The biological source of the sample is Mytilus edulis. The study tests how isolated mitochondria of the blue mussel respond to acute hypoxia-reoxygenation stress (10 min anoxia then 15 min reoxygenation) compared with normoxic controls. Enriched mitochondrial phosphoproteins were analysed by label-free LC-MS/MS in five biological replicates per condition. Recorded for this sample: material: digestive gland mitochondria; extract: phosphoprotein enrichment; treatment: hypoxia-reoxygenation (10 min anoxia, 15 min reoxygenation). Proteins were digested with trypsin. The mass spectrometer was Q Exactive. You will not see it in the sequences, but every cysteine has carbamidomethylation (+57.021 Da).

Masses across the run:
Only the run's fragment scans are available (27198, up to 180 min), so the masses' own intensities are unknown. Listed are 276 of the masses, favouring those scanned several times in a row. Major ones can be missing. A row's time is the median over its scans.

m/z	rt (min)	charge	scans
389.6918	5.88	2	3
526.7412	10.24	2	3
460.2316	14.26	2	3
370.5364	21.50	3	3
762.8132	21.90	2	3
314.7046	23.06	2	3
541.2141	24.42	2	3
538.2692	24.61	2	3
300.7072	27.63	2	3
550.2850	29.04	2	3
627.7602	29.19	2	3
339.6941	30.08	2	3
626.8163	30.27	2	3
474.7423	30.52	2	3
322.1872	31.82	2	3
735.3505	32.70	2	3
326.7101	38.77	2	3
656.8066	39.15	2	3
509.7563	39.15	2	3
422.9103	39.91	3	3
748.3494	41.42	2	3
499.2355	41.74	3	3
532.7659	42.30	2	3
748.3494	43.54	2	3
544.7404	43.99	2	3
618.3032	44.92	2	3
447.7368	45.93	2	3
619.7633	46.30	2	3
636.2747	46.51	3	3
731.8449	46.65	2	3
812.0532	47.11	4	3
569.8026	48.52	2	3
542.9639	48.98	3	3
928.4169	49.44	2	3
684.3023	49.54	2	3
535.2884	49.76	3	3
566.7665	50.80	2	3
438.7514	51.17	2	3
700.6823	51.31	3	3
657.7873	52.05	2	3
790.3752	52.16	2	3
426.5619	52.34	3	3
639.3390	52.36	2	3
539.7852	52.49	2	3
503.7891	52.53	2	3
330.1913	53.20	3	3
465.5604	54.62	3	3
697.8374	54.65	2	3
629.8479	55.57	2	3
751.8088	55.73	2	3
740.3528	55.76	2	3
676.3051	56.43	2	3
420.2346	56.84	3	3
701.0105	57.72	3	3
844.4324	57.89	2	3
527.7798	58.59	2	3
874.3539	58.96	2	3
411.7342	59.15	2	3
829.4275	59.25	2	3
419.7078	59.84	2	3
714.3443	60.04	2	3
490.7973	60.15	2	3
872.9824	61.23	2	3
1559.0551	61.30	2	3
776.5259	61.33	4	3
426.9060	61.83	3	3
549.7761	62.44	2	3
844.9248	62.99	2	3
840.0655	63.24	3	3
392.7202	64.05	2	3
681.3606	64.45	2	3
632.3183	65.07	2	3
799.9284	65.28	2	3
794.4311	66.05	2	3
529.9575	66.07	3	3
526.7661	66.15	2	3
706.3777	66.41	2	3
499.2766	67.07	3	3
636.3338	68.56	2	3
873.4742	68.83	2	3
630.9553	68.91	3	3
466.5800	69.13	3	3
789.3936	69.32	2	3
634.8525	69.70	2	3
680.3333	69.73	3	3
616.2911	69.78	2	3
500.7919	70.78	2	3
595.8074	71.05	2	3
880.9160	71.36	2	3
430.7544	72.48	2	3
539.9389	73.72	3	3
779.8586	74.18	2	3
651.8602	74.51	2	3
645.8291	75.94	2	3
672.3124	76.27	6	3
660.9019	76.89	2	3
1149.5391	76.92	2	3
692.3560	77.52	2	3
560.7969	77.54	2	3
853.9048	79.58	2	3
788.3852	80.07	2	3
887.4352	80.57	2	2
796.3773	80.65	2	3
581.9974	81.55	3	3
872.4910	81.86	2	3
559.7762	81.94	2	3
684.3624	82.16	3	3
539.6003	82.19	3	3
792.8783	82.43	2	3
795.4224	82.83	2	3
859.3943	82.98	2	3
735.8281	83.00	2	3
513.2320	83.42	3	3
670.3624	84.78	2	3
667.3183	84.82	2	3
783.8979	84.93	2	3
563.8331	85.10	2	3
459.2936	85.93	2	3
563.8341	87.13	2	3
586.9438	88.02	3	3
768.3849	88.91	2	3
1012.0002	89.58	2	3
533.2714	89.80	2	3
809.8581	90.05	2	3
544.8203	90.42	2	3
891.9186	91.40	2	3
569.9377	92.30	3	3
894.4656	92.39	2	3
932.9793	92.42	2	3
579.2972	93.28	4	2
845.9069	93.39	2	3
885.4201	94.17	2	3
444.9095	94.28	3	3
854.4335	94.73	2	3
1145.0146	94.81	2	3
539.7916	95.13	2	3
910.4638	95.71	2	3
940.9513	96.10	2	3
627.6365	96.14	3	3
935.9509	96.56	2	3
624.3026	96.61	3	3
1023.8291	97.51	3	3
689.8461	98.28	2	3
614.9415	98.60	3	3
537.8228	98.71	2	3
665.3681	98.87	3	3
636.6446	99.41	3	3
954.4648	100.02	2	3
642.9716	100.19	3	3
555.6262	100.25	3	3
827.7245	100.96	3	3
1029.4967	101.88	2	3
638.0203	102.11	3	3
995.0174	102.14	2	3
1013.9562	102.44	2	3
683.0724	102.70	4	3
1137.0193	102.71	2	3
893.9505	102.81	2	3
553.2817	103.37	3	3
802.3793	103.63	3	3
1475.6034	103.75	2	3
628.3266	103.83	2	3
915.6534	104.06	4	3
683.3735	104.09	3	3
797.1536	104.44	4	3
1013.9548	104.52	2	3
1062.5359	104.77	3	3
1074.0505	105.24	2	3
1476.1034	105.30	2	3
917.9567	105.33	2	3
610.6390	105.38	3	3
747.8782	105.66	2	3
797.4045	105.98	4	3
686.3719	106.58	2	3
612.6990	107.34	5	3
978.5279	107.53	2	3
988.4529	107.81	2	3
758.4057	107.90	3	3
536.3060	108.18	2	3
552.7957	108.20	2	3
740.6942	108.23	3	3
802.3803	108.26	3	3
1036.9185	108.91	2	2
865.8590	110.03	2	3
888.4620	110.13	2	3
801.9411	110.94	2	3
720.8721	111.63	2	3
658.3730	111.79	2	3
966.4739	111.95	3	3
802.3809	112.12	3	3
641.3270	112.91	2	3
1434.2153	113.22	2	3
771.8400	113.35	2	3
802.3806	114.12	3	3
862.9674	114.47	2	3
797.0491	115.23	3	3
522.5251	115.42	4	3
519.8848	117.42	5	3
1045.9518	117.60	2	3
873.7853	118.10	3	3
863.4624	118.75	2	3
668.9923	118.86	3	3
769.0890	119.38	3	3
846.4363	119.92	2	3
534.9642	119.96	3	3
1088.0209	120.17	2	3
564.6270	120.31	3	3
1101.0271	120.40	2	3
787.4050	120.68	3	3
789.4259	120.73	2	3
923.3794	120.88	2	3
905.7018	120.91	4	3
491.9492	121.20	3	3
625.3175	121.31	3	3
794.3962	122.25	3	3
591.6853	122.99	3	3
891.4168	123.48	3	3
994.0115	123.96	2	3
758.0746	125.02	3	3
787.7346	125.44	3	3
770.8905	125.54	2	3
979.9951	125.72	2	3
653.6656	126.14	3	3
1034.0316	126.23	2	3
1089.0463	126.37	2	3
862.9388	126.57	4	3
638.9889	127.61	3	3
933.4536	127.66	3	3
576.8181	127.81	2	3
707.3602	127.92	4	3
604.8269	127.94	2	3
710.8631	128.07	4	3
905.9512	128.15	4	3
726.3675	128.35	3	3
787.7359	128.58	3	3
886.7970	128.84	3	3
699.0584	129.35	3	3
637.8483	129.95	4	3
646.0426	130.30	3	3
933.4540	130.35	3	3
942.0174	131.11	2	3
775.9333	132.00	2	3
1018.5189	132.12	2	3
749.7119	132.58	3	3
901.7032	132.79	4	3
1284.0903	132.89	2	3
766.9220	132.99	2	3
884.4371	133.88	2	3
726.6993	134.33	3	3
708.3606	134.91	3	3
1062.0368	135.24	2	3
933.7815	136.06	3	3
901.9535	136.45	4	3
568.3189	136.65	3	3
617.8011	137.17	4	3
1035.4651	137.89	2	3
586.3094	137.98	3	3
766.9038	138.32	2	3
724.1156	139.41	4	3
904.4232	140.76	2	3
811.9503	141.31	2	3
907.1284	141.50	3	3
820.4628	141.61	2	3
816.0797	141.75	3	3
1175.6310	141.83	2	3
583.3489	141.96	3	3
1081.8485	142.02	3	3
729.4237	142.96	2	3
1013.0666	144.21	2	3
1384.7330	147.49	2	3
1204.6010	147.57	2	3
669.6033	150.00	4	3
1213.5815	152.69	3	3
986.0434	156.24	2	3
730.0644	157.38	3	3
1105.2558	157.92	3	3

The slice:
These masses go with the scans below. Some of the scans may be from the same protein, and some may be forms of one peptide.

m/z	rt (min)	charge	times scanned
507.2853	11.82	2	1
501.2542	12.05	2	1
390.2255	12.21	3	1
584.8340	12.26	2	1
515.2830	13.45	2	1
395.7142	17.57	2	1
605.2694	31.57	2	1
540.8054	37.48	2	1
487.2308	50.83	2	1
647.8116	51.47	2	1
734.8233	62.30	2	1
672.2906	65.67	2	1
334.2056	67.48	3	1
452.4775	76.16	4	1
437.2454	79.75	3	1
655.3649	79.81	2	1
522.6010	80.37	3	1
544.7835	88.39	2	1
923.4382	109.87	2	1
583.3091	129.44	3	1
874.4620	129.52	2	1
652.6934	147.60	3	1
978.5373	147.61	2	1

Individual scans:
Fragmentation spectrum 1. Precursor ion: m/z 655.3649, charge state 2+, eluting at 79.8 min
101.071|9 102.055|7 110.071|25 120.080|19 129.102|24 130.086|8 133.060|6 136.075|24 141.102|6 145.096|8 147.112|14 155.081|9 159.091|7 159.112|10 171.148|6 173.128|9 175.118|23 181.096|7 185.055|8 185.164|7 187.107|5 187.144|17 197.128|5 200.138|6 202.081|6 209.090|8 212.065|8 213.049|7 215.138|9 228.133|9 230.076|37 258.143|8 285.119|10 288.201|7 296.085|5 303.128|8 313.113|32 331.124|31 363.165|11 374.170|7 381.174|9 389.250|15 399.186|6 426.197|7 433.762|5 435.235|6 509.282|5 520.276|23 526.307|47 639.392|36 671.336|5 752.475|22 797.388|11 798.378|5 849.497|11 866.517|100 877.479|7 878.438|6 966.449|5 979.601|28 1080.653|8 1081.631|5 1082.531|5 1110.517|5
Assigned peaks: 110.071 = Imm-H, 175.118 = y1, 187.144 = int. TI-CO, 197.128 = int. TI-H2O, 200.138 = int. IN-CO, 202.081 = a2, 212.065 = b2-H2O, 213.049 = b2-NH3, 215.138 = int. TI, 228.133 = int. IN, 230.076 = b2, 288.201 = y2, 303.128 = a3, 313.113 = b3-H2O, 331.124 = b3, 389.250 = y3, 426.197 = b4-H2O, 433.762 = y7++, 509.282 = y4-NH3, 526.307 = y4, 639.392 = y5, 671.336 = b6, 752.475 = y6, 849.497 = y7-NH3, 866.517 = y7, 979.601 = y8, 1080.653 = y9
Putative peptide: DNTINLIHTLR
Estimated probability: 99%

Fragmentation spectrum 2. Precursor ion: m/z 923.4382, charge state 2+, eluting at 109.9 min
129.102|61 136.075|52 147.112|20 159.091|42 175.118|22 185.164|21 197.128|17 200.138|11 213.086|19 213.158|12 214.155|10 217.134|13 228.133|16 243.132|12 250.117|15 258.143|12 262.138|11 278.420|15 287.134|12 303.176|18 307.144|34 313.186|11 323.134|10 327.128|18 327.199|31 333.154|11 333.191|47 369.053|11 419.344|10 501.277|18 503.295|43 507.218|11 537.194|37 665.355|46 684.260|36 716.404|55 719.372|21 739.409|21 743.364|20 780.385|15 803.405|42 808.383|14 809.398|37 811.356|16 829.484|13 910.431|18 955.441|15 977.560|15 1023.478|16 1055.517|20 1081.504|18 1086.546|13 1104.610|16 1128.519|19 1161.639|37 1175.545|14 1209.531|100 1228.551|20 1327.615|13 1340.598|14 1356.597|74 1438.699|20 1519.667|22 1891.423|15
Assigned peaks: 136.075 = Imm-Y, 175.118 = y1, 185.164 = a2, 213.158 = b2, 287.134 = y2-NH3, 327.199 = b3, 665.355 = y5, 780.385 = y6, 1023.478 = y8, 1209.531 = y10, 1356.597 = y11, 1519.667 = y12
Putative peptide: LVNYFGENEDFTIER
Estimated probability: 99%

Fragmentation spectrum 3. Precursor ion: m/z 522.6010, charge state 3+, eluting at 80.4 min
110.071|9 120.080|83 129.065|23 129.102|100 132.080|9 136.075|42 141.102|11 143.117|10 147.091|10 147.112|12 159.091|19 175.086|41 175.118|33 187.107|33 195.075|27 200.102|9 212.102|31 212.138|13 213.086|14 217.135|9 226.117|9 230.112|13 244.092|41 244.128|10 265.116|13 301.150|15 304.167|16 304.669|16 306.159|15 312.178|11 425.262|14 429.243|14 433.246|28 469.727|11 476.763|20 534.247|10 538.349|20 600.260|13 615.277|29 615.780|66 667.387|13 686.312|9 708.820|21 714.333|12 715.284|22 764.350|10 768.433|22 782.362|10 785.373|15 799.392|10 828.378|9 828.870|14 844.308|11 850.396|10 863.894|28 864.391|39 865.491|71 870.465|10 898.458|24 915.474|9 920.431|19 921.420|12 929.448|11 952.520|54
Assigned peaks: nothing assigned
Putative peptide: unassigned

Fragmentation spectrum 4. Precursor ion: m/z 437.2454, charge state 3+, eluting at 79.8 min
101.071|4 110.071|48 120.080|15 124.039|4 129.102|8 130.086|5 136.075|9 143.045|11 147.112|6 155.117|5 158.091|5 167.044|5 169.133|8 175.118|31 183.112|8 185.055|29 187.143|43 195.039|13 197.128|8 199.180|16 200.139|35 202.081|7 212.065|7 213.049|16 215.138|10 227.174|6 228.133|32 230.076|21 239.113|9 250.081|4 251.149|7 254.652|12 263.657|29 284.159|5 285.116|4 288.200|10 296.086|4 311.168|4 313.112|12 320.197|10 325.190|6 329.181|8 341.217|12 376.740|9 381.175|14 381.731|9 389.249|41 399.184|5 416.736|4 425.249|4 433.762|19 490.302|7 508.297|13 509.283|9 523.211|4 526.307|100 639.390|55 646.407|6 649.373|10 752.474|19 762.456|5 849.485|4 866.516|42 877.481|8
Same neutral mass as scan 1, in a different charge state and at about the same time. The peaks in common include scan 1's y1, y2, y3, y4, y5, y6, y7 and y7++.
Assigned peaks: 110.071 = Imm-H, 158.091 = y1-NH3, 175.118 = y1, 187.143 = int. TI-CO, 197.128 = int. TI-H2O, 199.180 = int. LI-CO, 200.139 = int. IN-CO, 202.081 = a2, 212.065 = b2-H2O, 213.049 = b2-NH3, 215.138 = int. TI, 227.174 = int. LI, 228.133 = int. IN, 230.076 = b2, 239.113 = int. HT, 251.149 = int. IH, 254.652 = y4-H2O++, 263.657 = y4++, 288.200 = y2, 311.168 = int. NTI-H2O, 313.112 = b3-H2O, 320.197 = y5++, 329.181 = int. NTI, 341.217 = int. INL, 376.740 = y6++, 389.249 = y3, 425.249 = y7-NH3++, 433.762 = y7++, 490.302 = y8++, 508.297 = y4-H2O, 509.283 = y4-NH3, 526.307 = y4, 639.390 = y5, 752.474 = y6, 849.485 = y7-NH3, 866.516 = y7
Putative peptide: DNTINLIHTLR
Estimated probability: 99%

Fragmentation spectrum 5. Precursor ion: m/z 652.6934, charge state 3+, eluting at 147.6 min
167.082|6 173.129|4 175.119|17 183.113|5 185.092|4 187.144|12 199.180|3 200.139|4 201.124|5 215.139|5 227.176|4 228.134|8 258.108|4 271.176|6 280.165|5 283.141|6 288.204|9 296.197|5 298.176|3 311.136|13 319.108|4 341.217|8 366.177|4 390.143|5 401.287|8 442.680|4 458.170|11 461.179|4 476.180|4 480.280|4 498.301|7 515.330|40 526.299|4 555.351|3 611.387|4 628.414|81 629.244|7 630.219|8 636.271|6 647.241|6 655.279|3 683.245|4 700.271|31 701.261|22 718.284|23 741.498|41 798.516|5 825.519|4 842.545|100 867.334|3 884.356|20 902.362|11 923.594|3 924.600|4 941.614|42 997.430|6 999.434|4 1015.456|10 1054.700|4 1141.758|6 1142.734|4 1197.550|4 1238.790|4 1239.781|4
Assigned peaks: 167.082 = int. PS-H2O, 173.129 = int. SI-CO, 175.119 = y1, 183.113 = int. SI-H2O, 185.092 = int. PS, 187.144 = int. TI-CO, 199.180 = int. IL-CO, 200.139 = int. LN-CO, 201.124 = int. SI, 215.139 = int. TI, 227.176 = int. IL, 228.134 = int. LN, 258.108 = b3, 271.176 = y2-NH3, 280.165 = int. PSI-H2O, 283.141 = int. NAP, 288.204 = y2, 298.176 = int. PSI, 311.136 = b4-H2O, 319.108 = int. M(ox)GN, 341.217 = int. ILN, 390.143 = int. AM(ox)GN, 401.287 = y3, 458.170 = b5-H2O, 476.180 = b5, 498.301 = y4-NH3, 515.330 = y4, 611.387 = y5-NH3, 628.414 = y5, 630.219 = b7-NH3, 647.241 = b7, 700.271 = b8-H2O, 701.261 = b8-NH3, 718.284 = b8, 741.498 = y6, 825.519 = y7-NH3, 842.545 = y7, 884.356 = b10-H2O, 902.362 = b10, 941.614 = y8, 1015.456 = b11, 1054.700 = y9, 1197.550 = b13-H2O, 1238.790 = y11
Putative peptide: EGAAM(ox)GNAPSIVTILNLIR
Estimated probability: 99%

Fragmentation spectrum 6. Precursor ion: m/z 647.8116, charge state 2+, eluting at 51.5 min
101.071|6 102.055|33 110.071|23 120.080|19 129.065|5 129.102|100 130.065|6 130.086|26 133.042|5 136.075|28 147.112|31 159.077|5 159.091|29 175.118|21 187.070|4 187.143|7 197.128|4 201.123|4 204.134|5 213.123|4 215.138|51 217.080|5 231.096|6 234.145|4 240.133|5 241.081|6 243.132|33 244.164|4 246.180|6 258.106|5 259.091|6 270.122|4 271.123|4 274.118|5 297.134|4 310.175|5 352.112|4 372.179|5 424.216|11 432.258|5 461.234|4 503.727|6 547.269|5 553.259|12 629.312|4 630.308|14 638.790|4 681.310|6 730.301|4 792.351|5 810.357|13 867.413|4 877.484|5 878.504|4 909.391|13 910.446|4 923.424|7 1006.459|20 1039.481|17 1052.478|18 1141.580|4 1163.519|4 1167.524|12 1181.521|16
Assigned peaks: 101.071 = Imm-Q, 102.055 = Imm-E, 129.102 = y1-H2O, 130.086 = y1-NH3, 136.075 = Imm-Y, 147.112 = y1, 215.138 = a2, 243.132 = b2, 310.175 = y2, 372.179 = b3, 424.216 = y3, 553.259 = y4, 638.790 = prec-H2O++, 681.310 = y5, 792.351 = y6-H2O, 810.357 = y6, 923.424 = y7, 1052.478 = y8, 1163.519 = y9-H2O, 1181.521 = y9
Putative peptide: IEELEQENYK
Estimated probability: 99%

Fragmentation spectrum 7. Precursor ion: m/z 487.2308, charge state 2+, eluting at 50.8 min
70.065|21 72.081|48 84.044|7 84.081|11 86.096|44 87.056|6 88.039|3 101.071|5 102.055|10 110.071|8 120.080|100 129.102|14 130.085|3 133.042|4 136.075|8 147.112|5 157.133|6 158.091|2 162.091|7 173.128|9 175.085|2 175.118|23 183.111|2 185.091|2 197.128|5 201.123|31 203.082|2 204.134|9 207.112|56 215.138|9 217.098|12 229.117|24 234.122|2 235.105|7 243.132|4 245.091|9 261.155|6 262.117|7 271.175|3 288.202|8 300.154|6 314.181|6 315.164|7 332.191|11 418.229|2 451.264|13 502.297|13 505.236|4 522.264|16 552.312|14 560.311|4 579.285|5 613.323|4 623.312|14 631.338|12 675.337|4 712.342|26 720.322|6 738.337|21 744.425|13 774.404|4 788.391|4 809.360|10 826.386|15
Assigned peaks: 86.096 = Imm-L/I, 87.056 = Imm-N, 120.080 = Imm-F, 133.042 = Imm-C(cam), 136.075 = Imm-Y, 158.091 = y1-NH3, 175.118 = y1, 234.122 = a2, 245.091 = b2-NH3, 262.117 = b2, 271.175 = y2-NH3, 288.202 = y2, 451.264 = y3, 552.312 = y4, 712.342 = y5, 809.360 = y6-NH3, 826.386 = y6
Putative peptide: FNCTYLR
Estimated probability: 99%

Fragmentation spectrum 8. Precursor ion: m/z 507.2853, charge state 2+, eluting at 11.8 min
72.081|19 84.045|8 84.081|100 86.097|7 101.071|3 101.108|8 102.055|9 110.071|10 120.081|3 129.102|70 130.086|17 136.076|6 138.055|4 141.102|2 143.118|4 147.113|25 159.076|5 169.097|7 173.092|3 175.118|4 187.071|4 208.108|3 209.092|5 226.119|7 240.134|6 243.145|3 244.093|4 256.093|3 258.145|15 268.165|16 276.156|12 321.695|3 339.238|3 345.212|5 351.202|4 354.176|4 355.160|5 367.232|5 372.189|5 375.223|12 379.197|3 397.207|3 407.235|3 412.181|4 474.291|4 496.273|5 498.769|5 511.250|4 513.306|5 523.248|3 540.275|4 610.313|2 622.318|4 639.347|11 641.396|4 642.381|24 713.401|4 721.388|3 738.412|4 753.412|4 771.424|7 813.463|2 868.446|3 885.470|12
Assigned peaks: 72.081 = Imm-V, 84.045 = Imm-E-H2O, 84.081 = Imm-K-NH3, 101.108 = a1, 102.055 = Imm-E, 129.102 = y1-H2O, 130.086 = y1-NH3, 147.113 = y1, 226.119 = b2-NH3, 243.145 = b2, 258.145 = y2-H2O, 268.165 = int. PAV, 276.156 = y2, 321.695 = y6++, 354.176 = b3-H2O, 355.160 = b3-NH3, 367.232 = int. PAVV, 372.189 = b3, 375.223 = y3, 397.207 = int. EPAV, 412.181 = int. NEPA, 474.291 = y4, 496.273 = int. PAVVE, 498.769 = prec-NH3++, 523.248 = b5-NH3, 540.275 = b5, 622.318 = b6-NH3, 639.347 = b6, 642.381 = y6, 721.388 = b7-NH3, 738.412 = b7, 753.412 = y7-H2O, 771.424 = y7, 868.446 = y8-NH3, 885.470 = y8
Putative peptide: KNEPAVVEK
Estimated probability: 99%

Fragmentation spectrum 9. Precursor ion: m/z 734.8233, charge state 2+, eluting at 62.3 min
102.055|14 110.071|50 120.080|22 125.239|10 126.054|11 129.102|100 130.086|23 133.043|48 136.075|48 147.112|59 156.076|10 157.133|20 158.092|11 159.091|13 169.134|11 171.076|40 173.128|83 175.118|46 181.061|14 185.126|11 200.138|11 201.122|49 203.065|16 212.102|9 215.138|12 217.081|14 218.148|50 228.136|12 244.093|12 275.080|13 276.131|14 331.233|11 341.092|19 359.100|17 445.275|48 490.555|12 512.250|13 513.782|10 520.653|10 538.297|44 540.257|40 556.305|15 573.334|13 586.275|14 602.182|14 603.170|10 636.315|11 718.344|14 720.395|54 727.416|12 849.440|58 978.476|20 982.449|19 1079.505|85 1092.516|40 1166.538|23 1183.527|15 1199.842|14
Assigned peaks: 102.055 = a1, 120.080 = Imm-F, 129.102 = y1-H2O, 130.086 = y1-NH3, 133.043 = Imm-C(cam), 147.112 = y1, 200.138 = y2-H2O, 201.122 = y2-NH3, 217.081 = b2, 218.148 = y2, 331.233 = y3, 359.100 = b3-H2O, 445.275 = y4, 556.305 = y5-NH3, 573.334 = y5, 602.182 = b5-H2O, 603.170 = b5-NH3, 720.395 = y6, 849.440 = y7, 978.476 = y8, 1092.516 = y9
Putative peptide: ESCNEEFQNLAK
Estimated probability: 99%

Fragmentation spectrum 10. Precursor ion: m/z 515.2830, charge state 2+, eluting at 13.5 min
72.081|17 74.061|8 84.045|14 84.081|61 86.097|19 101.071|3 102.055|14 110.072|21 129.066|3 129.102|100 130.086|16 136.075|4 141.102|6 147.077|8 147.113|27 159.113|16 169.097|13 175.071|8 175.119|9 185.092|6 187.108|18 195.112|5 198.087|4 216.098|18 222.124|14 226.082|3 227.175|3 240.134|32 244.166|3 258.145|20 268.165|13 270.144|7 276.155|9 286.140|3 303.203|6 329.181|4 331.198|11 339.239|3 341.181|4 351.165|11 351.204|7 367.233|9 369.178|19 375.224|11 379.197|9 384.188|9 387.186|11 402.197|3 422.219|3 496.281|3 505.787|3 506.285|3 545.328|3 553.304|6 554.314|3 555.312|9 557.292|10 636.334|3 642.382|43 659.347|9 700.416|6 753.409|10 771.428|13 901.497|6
Assigned peaks: 72.081 = Imm-V, 84.045 = Imm-E-H2O, 84.081 = Imm-K-NH3, 102.055 = a1, 129.102 = y1-H2O, 130.086 = y1-NH3, 147.113 = y1, 240.134 = b2-H2O, 258.145 = b2, 268.165 = int. PAV, 276.155 = y2, 367.233 = int. PAVV, 369.178 = b3-H2O, 375.224 = y3, 387.186 = b3, 505.787 = prec-H2O++, 506.285 = prec-H2O++ isotope, 545.328 = y5, 636.334 = b6-H2O, 642.382 = y6, 753.409 = b7, 771.428 = y7
Putative peptide: EKEPAVVEK selected as M+1
Estimated probability: 99%

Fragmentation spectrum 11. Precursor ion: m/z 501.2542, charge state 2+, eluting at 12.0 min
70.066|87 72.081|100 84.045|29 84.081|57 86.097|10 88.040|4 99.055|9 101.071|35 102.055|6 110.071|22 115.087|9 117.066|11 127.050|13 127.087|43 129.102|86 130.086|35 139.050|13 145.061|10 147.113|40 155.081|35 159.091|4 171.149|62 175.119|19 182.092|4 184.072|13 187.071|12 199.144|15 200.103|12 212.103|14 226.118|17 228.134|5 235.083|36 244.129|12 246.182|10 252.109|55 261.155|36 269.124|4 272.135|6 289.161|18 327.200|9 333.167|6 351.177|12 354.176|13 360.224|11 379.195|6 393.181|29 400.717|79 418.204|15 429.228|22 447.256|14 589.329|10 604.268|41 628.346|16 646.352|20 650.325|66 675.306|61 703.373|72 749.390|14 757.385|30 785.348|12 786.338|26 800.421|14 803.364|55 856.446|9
Assigned peaks: 72.081 = Imm-V, 84.045 = Imm-E-H2O, 101.071 = Imm-Q, 102.055 = Imm-E, 171.149 = a2, 175.119 = y1, 199.144 = b2, 272.135 = y2-NH3, 289.161 = y2, 327.200 = b3, 393.181 = y7-H2O++, 418.204 = y3, 604.268 = y5, 675.306 = y6, 785.348 = y7-H2O, 786.338 = y7-NH3, 803.364 = y7
Putative peptide: VVQAGEENR
Estimated probability: 99%

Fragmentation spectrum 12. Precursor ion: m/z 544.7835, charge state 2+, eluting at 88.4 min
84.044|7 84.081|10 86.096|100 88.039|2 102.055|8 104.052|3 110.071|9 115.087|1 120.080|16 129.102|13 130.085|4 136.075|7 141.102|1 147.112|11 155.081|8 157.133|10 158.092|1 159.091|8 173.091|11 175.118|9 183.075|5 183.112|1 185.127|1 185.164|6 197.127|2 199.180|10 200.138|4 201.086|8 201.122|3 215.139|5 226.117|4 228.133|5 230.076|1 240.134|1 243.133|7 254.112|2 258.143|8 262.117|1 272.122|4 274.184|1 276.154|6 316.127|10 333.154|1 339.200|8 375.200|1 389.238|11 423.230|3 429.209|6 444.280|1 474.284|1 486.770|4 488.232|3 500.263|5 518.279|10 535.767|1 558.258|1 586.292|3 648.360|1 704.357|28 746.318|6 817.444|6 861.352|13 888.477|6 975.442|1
Assigned peaks: 84.044 = Imm-E-H2O, 84.081 = Imm-K-NH3, 86.096 = Imm-L/I, 102.055 = a1, 129.102 = y1-H2O, 130.085 = y1-NH3, 147.112 = y1, 157.133 = int. AI-CO, 159.091 = Imm-W, 173.091 = a2, 183.075 = b2-H2O, 185.127 = int. AI, 201.086 = b2, 215.139 = int. EL-CO, 243.133 = int. EL, 254.112 = b3-H2O, 258.143 = y2-H2O, 272.122 = b3, 276.154 = y2, 316.127 = int. WE, 389.238 = y3, 429.209 = int. IWE, 518.279 = y4, 704.357 = y5, 817.444 = y6, 888.477 = y7
Putative peptide: EAAIWELEK
Estimated probability: 99%

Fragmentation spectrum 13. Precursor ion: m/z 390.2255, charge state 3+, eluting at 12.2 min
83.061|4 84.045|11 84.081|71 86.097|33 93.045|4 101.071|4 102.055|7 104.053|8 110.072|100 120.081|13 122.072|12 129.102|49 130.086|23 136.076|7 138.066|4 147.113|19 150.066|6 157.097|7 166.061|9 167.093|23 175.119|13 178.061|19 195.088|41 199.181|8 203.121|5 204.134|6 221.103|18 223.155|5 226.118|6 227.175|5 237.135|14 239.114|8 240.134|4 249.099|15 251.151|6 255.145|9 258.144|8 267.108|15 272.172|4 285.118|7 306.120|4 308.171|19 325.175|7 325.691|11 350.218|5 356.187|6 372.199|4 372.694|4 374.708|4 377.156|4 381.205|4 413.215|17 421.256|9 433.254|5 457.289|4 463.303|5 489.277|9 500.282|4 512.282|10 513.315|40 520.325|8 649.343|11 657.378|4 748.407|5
Assigned peaks: 84.045 = Imm-E-H2O, 84.081 = Imm-K-NH3, 86.097 = Imm-L/I, 102.055 = Imm-E, 110.072 = Imm-H, 129.102 = y1-H2O, 130.086 = y1-NH3, 147.113 = y1, 167.093 = a2, 195.088 = b2, 199.181 = int. LL-CO, 223.155 = int. HL-CO, 227.175 = int. LL, 237.135 = int. VH, 239.114 = int. HE-CO, 249.099 = int. HE-H2O, 251.151 = int. HL, 258.144 = y2-H2O, 267.108 = int. HE, 308.171 = b3, 325.175 = y5++, 350.218 = int. LVH, 374.708 = y6++, 413.215 = y3, 421.256 = b4, 463.303 = int. HLLV, 512.282 = y4, 520.325 = b5, 649.343 = y5, 657.378 = b6, 748.407 = y6
Putative peptide: GHLLVHVHEK
Estimated probability: 99%

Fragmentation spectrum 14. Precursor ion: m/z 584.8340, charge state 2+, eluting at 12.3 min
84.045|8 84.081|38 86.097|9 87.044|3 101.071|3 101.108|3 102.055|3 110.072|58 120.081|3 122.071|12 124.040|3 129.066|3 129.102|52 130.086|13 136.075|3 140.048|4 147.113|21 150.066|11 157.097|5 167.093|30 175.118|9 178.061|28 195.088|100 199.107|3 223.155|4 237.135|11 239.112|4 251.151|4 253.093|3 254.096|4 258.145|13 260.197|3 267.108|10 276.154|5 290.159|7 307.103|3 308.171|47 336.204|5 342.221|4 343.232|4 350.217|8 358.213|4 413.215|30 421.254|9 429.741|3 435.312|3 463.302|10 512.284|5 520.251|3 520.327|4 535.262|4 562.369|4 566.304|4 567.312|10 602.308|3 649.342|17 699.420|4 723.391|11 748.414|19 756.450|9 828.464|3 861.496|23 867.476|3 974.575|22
Same neutral mass as scan 13, at another charge and at about the same time. Shared peaks include scan 13's b3, b4, b5, y1, y3, y4, y5 and y6.
Assigned peaks: 84.045 = Imm-E-H2O, 84.081 = Imm-K-NH3, 86.097 = Imm-L/I, 101.108 = Imm-K, 102.055 = Imm-E, 110.072 = Imm-H, 129.102 = y1-H2O, 130.086 = y1-NH3, 147.113 = y1, 167.093 = a2, 195.088 = b2, 223.155 = int. HL-CO, 237.135 = int. VH, 239.112 = int. HE-CO, 251.151 = int. HL, 258.145 = y2-H2O, 267.108 = int. HE, 276.154 = y2, 290.159 = b3-H2O, 308.171 = b3, 336.204 = int. VHV, 350.217 = int. LVH, 413.215 = y3, 421.254 = b4, 463.302 = int. HLLV, 512.284 = y4, 520.327 = b5, 649.342 = y5, 748.414 = y6, 756.450 = b7, 861.496 = y7, 974.575 = y8
Putative peptide: GHLLVHVHEK
Estimated probability: 99%

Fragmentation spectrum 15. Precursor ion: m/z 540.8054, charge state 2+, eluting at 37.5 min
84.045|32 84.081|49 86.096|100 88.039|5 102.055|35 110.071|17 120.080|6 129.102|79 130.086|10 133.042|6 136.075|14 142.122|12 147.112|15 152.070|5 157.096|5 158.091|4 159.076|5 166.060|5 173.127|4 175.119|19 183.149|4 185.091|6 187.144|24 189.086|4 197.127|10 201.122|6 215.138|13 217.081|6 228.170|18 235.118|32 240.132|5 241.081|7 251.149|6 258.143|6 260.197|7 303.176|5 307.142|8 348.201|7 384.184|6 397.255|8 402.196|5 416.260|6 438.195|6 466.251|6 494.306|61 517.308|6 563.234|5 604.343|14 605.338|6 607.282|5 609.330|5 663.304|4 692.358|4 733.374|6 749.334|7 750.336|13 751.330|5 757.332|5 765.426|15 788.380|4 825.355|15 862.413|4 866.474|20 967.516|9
Assigned peaks: 84.081 = Imm-K-NH3, 86.096 = Imm-L/I, 88.039 = Imm-D, 110.071 = Imm-H, 129.102 = y1-H2O, 130.086 = y1-NH3, 147.112 = y1, 187.144 = a2, 197.127 = b2-H2O, 215.138 = b2, 240.132 = int. TGV-H2O, 258.143 = int. TGV, 260.197 = y2, 348.201 = int. PHI, 397.255 = y3, 494.306 = y4, 609.330 = y5, 765.426 = y7, 866.474 = y8, 967.516 = y9
Putative peptide: ITTGVDPHIK
Estimated probability: 99%

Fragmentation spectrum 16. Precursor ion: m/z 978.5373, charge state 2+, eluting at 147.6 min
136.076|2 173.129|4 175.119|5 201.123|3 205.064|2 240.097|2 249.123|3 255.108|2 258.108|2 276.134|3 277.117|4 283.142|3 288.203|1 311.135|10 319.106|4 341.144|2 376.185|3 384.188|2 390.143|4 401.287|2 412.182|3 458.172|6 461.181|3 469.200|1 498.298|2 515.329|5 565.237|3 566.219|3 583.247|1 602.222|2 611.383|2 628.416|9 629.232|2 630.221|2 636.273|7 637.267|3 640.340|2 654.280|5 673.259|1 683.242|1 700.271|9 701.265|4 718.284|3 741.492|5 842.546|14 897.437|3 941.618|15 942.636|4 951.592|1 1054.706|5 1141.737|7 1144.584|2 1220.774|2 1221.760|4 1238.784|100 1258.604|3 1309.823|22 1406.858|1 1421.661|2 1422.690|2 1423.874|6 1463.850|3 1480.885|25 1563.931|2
Same neutral mass as scan 5, in a different charge state and at about the same time. The peaks in common include that scan's y3, y4, y5, y6, y7, y8, y9 and y11.
Assigned peaks: 173.129 = int. SI-CO, 175.119 = y1, 201.123 = int. SI, 205.064 = int. M(ox)G, 240.097 = b3-H2O, 258.108 = b3, 283.142 = int. NAP, 288.203 = y2, 311.135 = b4-H2O, 319.106 = int. M(ox)GN, 390.143 = int. AM(ox)GN, 401.287 = y3, 412.182 = b5-CH4SO, 458.172 = b5-H2O, 498.298 = y4-NH3, 515.329 = y4, 583.247 = b7-CH4SO, 611.383 = y5-NH3, 628.416 = y5, 629.232 = b7-H2O, 630.221 = b7-NH3, 654.280 = b8-CH4SO, 700.271 = b8-H2O, 701.265 = b8-NH3, 718.284 = b8, 741.492 = y6, 842.546 = y7, 941.618 = y8, 1054.706 = y9, 1141.737 = y10, 1220.774 = y11-H2O, 1221.760 = y11-NH3, 1238.784 = y11, 1309.823 = y12, 1423.874 = y13, 1463.850 = y14-NH3, 1480.885 = y14, 1563.931 = y15-CH4SO
Putative peptide: EGAAM(ox)GNAPSIVTILNLIR
Estimated probability: 99%

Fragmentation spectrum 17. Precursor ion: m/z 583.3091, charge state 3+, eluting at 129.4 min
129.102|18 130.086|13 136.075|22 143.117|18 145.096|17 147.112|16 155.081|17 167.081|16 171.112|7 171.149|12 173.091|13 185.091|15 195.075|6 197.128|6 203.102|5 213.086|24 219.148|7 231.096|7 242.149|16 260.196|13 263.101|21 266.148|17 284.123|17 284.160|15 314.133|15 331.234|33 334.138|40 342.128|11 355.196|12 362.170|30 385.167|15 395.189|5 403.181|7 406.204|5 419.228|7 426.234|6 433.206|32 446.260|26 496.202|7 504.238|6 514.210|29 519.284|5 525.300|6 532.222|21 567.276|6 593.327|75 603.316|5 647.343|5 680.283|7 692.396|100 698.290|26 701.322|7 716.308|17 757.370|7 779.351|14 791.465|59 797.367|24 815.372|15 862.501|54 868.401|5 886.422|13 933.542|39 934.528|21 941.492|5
Assigned peaks: 129.102 = y1-H2O, 130.086 = y1-NH3, 143.117 = int. VA-CO, 145.096 = a2, 147.112 = y1, 155.081 = b2-H2O, 167.081 = int. PS-H2O, 171.112 = int. VA, 173.091 = b2, 185.091 = int. PS, 203.102 = int. TE-CO, 213.086 = int. TE-H2O, 231.096 = int. TE, 242.149 = int. VAA, 260.196 = y2, 263.101 = int. FD, 266.148 = int. PSV-H2O, 284.123 = b3-H2O, 284.160 = int. PSV, 314.133 = int. EPS, 331.234 = y3, 334.138 = int. FDA, 355.196 = int. PSVA, 362.170 = int. VFD, 385.167 = b4-H2O, 403.181 = b4, 426.234 = int. PSVAA, 433.206 = int. VFDA, 446.260 = y4, 514.210 = b5-H2O, 525.300 = int. PSVAAV, 532.222 = b5, 593.327 = y5, 692.396 = y6, 716.308 = b7, 791.465 = y7, 797.367 = b8-H2O, 815.372 = b8, 862.501 = y8, 868.401 = b9-H2O, 933.542 = y9
Putative peptide: ATETEPSVAAVVFDAIK
Estimated probability: 99%

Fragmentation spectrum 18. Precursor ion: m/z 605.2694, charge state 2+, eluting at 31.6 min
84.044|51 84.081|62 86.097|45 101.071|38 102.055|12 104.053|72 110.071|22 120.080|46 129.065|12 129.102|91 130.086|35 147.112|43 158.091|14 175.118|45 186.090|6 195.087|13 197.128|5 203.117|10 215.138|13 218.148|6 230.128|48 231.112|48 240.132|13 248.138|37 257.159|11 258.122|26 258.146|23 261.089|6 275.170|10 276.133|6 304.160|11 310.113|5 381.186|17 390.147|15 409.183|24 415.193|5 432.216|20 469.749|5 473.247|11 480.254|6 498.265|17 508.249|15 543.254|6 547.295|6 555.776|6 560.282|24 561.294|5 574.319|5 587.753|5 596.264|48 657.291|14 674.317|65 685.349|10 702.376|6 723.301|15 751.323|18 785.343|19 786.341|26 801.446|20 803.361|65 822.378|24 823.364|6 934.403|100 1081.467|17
Assigned peaks: 84.044 = Imm-E-H2O, 101.071 = a1, 102.055 = Imm-E, 104.053 = Imm-M, 120.080 = Imm-F, 158.091 = y1-NH3, 175.118 = y1, 248.138 = a2, 258.122 = b2-H2O, 261.089 = int. ME, 276.133 = b2, 304.160 = y2, 390.147 = b3-NH3, 415.193 = y3-NH3, 432.216 = y3, 543.254 = y4-NH3, 596.264 = prec-H2O++, 657.291 = y5-NH3, 674.317 = y5, 785.343 = y6-H2O, 786.341 = y6-NH3, 803.361 = y6, 934.403 = y7, 1081.467 = y8
Putative peptide: QFMENQQER
Estimated probability: 99%

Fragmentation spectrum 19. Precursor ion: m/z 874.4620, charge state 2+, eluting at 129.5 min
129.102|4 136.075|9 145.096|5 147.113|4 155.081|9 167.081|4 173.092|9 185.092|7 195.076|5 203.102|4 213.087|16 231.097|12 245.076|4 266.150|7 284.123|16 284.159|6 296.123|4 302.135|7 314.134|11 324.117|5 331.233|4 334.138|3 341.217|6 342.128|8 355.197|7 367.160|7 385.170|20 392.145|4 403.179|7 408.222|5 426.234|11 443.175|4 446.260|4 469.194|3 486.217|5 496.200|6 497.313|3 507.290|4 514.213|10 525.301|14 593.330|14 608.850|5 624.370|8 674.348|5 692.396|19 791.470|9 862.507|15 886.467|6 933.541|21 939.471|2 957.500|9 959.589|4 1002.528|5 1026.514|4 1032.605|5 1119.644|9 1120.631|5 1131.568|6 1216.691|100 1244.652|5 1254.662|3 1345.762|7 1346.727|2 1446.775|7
Same neutral mass as scan 17, in a different charge state and at about the same time. Shared peaks include that scan's y1, y3, y4, y5, y6, y7, y8 and y9.
Assigned peaks: 129.102 = y1-H2O, 145.096 = a2, 147.113 = y1, 155.081 = b2-H2O, 167.081 = int. PS-H2O, 173.092 = b2, 185.092 = int. PS, 203.102 = int. TE-CO, 213.087 = int. TE-H2O, 231.097 = int. TE, 266.150 = int. PSV-H2O, 284.123 = b3-H2O, 284.159 = int. PSV, 296.123 = int. EPS-H2O, 302.135 = b3, 314.134 = int. EPS, 331.233 = y3, 334.138 = int. FDA, 341.217 = int. VAAV, 355.197 = int. PSVA, 385.170 = b4-H2O, 403.179 = b4, 426.234 = int. PSVAA, 446.260 = y4, 514.213 = b5-H2O, 525.301 = int. PSVAAV, 593.330 = y5, 608.850 = y12++, 692.396 = y6, 791.470 = y7, 862.507 = y8, 933.541 = y9, 1032.605 = y10, 1119.644 = y11, 1216.691 = y12, 1446.775 = y14
Putative peptide: ATETEPSVAAVVFDAIK
Estimated probability: 99%

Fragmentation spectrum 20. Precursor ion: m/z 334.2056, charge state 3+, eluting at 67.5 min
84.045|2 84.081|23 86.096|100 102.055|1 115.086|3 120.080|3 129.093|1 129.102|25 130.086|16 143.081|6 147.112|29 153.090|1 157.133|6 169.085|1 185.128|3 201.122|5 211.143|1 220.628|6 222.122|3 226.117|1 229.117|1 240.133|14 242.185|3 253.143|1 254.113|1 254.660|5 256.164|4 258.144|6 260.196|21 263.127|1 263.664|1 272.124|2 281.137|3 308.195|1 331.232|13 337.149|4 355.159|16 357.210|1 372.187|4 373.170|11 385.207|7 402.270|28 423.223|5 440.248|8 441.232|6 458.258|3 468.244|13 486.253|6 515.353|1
Assigned peaks: 84.045 = Imm-E-H2O, 84.081 = Imm-K-NH3, 86.096 = Imm-L/I, 102.055 = a1, 115.086 = int. AA-CO, 129.102 = y1-H2O, 130.086 = y1-NH3, 143.081 = int. AA, 147.112 = y1, 157.133 = int. LA-CO, 185.128 = int. LA, 201.122 = int. DI-CO, 229.117 = int. DI, 240.133 = b2-H2O, 242.185 = y2-H2O, 256.164 = int. LAA, 258.144 = b2, 260.196 = y2, 331.232 = y3, 355.159 = b3-H2O, 357.210 = int. KDI, 373.170 = b3, 402.270 = y4, 458.258 = a4, 468.244 = b4-H2O, 486.253 = b4, 515.353 = y5
Putative peptide: EKDILAALK
Estimated probability: 99%

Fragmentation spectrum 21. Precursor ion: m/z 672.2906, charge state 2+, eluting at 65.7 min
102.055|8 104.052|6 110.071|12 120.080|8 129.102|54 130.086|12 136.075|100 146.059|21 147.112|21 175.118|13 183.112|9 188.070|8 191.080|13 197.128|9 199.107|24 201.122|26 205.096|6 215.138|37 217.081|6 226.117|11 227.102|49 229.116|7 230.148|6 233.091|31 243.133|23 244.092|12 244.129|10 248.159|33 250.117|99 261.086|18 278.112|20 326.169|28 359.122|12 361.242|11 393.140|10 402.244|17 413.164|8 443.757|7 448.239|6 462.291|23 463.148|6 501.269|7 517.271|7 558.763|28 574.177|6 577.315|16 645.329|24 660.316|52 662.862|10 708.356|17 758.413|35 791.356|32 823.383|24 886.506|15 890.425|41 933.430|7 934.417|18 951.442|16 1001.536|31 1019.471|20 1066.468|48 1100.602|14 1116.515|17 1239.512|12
Assigned peaks: 104.052 = Imm-M, 129.102 = y1-H2O, 130.086 = y1-NH3, 136.075 = Imm-Y, 147.112 = y1, 230.148 = y2-H2O, 248.159 = y2, 250.117 = a2, 261.086 = b2-NH3, 278.112 = b2, 361.242 = y3, 393.140 = b3, 462.291 = y4, 463.148 = int. DMDT, 577.315 = y5, 708.356 = y6, 823.383 = y7, 933.430 = y8-H2O, 934.417 = y8-NH3, 951.442 = y8, 1066.468 = y9
Putative peptide: NYDQDMDTLTK
Estimated probability: 99%

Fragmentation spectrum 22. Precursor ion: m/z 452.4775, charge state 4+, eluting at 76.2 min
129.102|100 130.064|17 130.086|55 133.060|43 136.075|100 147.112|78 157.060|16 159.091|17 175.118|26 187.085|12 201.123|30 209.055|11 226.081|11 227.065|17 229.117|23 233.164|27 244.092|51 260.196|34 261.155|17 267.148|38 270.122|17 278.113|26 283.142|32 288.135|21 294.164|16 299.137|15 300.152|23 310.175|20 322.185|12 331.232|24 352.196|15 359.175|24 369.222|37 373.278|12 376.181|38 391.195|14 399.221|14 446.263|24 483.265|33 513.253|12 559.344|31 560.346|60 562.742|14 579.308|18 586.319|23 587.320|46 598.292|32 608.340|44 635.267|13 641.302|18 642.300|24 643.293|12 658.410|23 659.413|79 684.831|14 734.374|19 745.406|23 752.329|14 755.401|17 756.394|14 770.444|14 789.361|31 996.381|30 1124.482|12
Assigned peaks: 129.102 = y1-H2O, 130.086 = y1-NH3, 136.075 = Imm-Y, 147.112 = y1, 260.196 = y2, 283.142 = a2, 373.278 = y3, 684.831 = y12++, 745.406 = y7
Putative peptide: FYKDLEEHGAEDLIK
Estimated probability: 90%

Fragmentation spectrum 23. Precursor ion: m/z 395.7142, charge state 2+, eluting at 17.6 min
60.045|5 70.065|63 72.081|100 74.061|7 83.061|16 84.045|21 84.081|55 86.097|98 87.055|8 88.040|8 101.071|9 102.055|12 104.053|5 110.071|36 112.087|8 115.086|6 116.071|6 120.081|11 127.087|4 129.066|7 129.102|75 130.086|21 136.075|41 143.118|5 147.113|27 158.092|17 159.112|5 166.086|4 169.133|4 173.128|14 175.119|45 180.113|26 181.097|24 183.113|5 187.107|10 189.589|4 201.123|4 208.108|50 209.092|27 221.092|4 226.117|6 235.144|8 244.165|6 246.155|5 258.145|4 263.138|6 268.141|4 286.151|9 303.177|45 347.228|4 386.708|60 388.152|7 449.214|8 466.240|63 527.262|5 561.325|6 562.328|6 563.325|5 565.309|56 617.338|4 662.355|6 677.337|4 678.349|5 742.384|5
Assigned peaks: 70.065 = Imm-P, 72.081 = Imm-V, 84.045 = Imm-Q-NH3, 101.071 = a1, 112.087 = Imm-R-NH3, 129.066 = int. GA, 136.075 = Imm-Y, 158.092 = y1-NH3, 175.119 = y1, 208.108 = b2-H2O, 209.092 = b2-NH3, 221.092 = int. YG, 226.117 = b2, 235.144 = int. VY-CO, 246.155 = y2, 263.138 = int. VY, 286.151 = y3-NH3, 303.177 = y3, 386.708 = prec-H2O++, 449.214 = y4-NH3, 466.240 = y4, 527.262 = b5-H2O, 565.309 = y5, 662.355 = y6
Putative peptide: QPVYGAR
Estimated probability: 99%

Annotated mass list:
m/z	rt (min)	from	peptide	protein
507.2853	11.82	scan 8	KNEPAVVEK	SLK (A0A8S3U181)
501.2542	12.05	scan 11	VVQAGEENR	SLK (A0A8S3U181)
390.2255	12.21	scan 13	GHLLVHVHEK	EF-hand domain-containing protein (A0A8S3UAI9)
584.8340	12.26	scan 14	GHLLVHVHEK	EF-hand domain-containing protein (A0A8S3UAI9)
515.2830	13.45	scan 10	EKEPAVVEK selected as M+1	SLK (A0A8S3U181)
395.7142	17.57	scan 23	QPVYGAR	EF-hand domain-containing protein (A0A8S3UAI9)
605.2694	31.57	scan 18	QFMENQQER	SLK (A0A8S3U181)
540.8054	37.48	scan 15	ITTGVDPHIK	a variant or close relative of EF-hand domain-containing protein (A0A8S3UAI9)
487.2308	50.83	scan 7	FNCTYLR	EF-hand domain-containing protein (A0A8S3UAI9)
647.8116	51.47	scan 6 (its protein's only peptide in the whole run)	IEELEQENYK	Leucine zipper transcription factor-like protein 1 (A0A8S3Q0U5) (rests on one peptide)
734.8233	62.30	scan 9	ESCNEEFQNLAK	EF-hand domain-containing protein (A0A8S3UAI9)
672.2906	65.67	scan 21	NYDQDMDTLTK	SLK (A0A8S3U181)
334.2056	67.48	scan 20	EKDILAALK	SLK (A0A8S3U181)
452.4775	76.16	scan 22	FYKDLEEHGAEDLIK	Arp2/3 complex 34 kDa subunit (A0A8S3RYD9)
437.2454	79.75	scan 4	DNTINLIHTLR	Arp2/3 complex 34 kDa subunit (A0A8S3RYD9)
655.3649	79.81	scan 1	DNTINLIHTLR	Arp2/3 complex 34 kDa subunit (A0A8S3RYD9)
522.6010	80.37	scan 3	unassigned	-
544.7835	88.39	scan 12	EAAIWELEK	SLK (A0A8S3U181)
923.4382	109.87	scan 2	LVNYFGENEDFTIER	EF-hand domain-containing protein (A0A8S3UAI9)
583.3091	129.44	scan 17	ATETEPSVAAVVFDAIK	SLK (A0A8S3U181)
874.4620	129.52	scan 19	ATETEPSVAAVVFDAIK	SLK (A0A8S3U181)
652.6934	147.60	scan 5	EGAAM(ox)GNAPSIVTILNLIR	EF-hand domain-containing protein (A0A8S3UAI9)
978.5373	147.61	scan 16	EGAAM(ox)GNAPSIVTILNLIR	EF-hand domain-containing protein (A0A8S3UAI9)

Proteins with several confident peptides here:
- Scans 1, 4 and 22: 2 peptides of Arp2/3 complex 34 kDa subunit (MEDL_25408, A0A8S3RYD9). These scans cover residues 63-77 and 238-248 of its 299 residues.
- Scans 2, 5, 7, 9, 13, 14, 15, 16 and 23: 7 peptides of EF-hand domain-containing protein (MEDL_53384, A0A8S3UAI9) or of its close relatives.
- Scans 8, 10, 11, 12, 17, 18, 19, 20 and 21: 8 peptides of SLK (MEDL_49682, A0A8S3U181). These scans cover residues 61-69, 390-407, 550-566, 816-824, 878-888, 967-975 and 1010-1018 of its 1788 residues.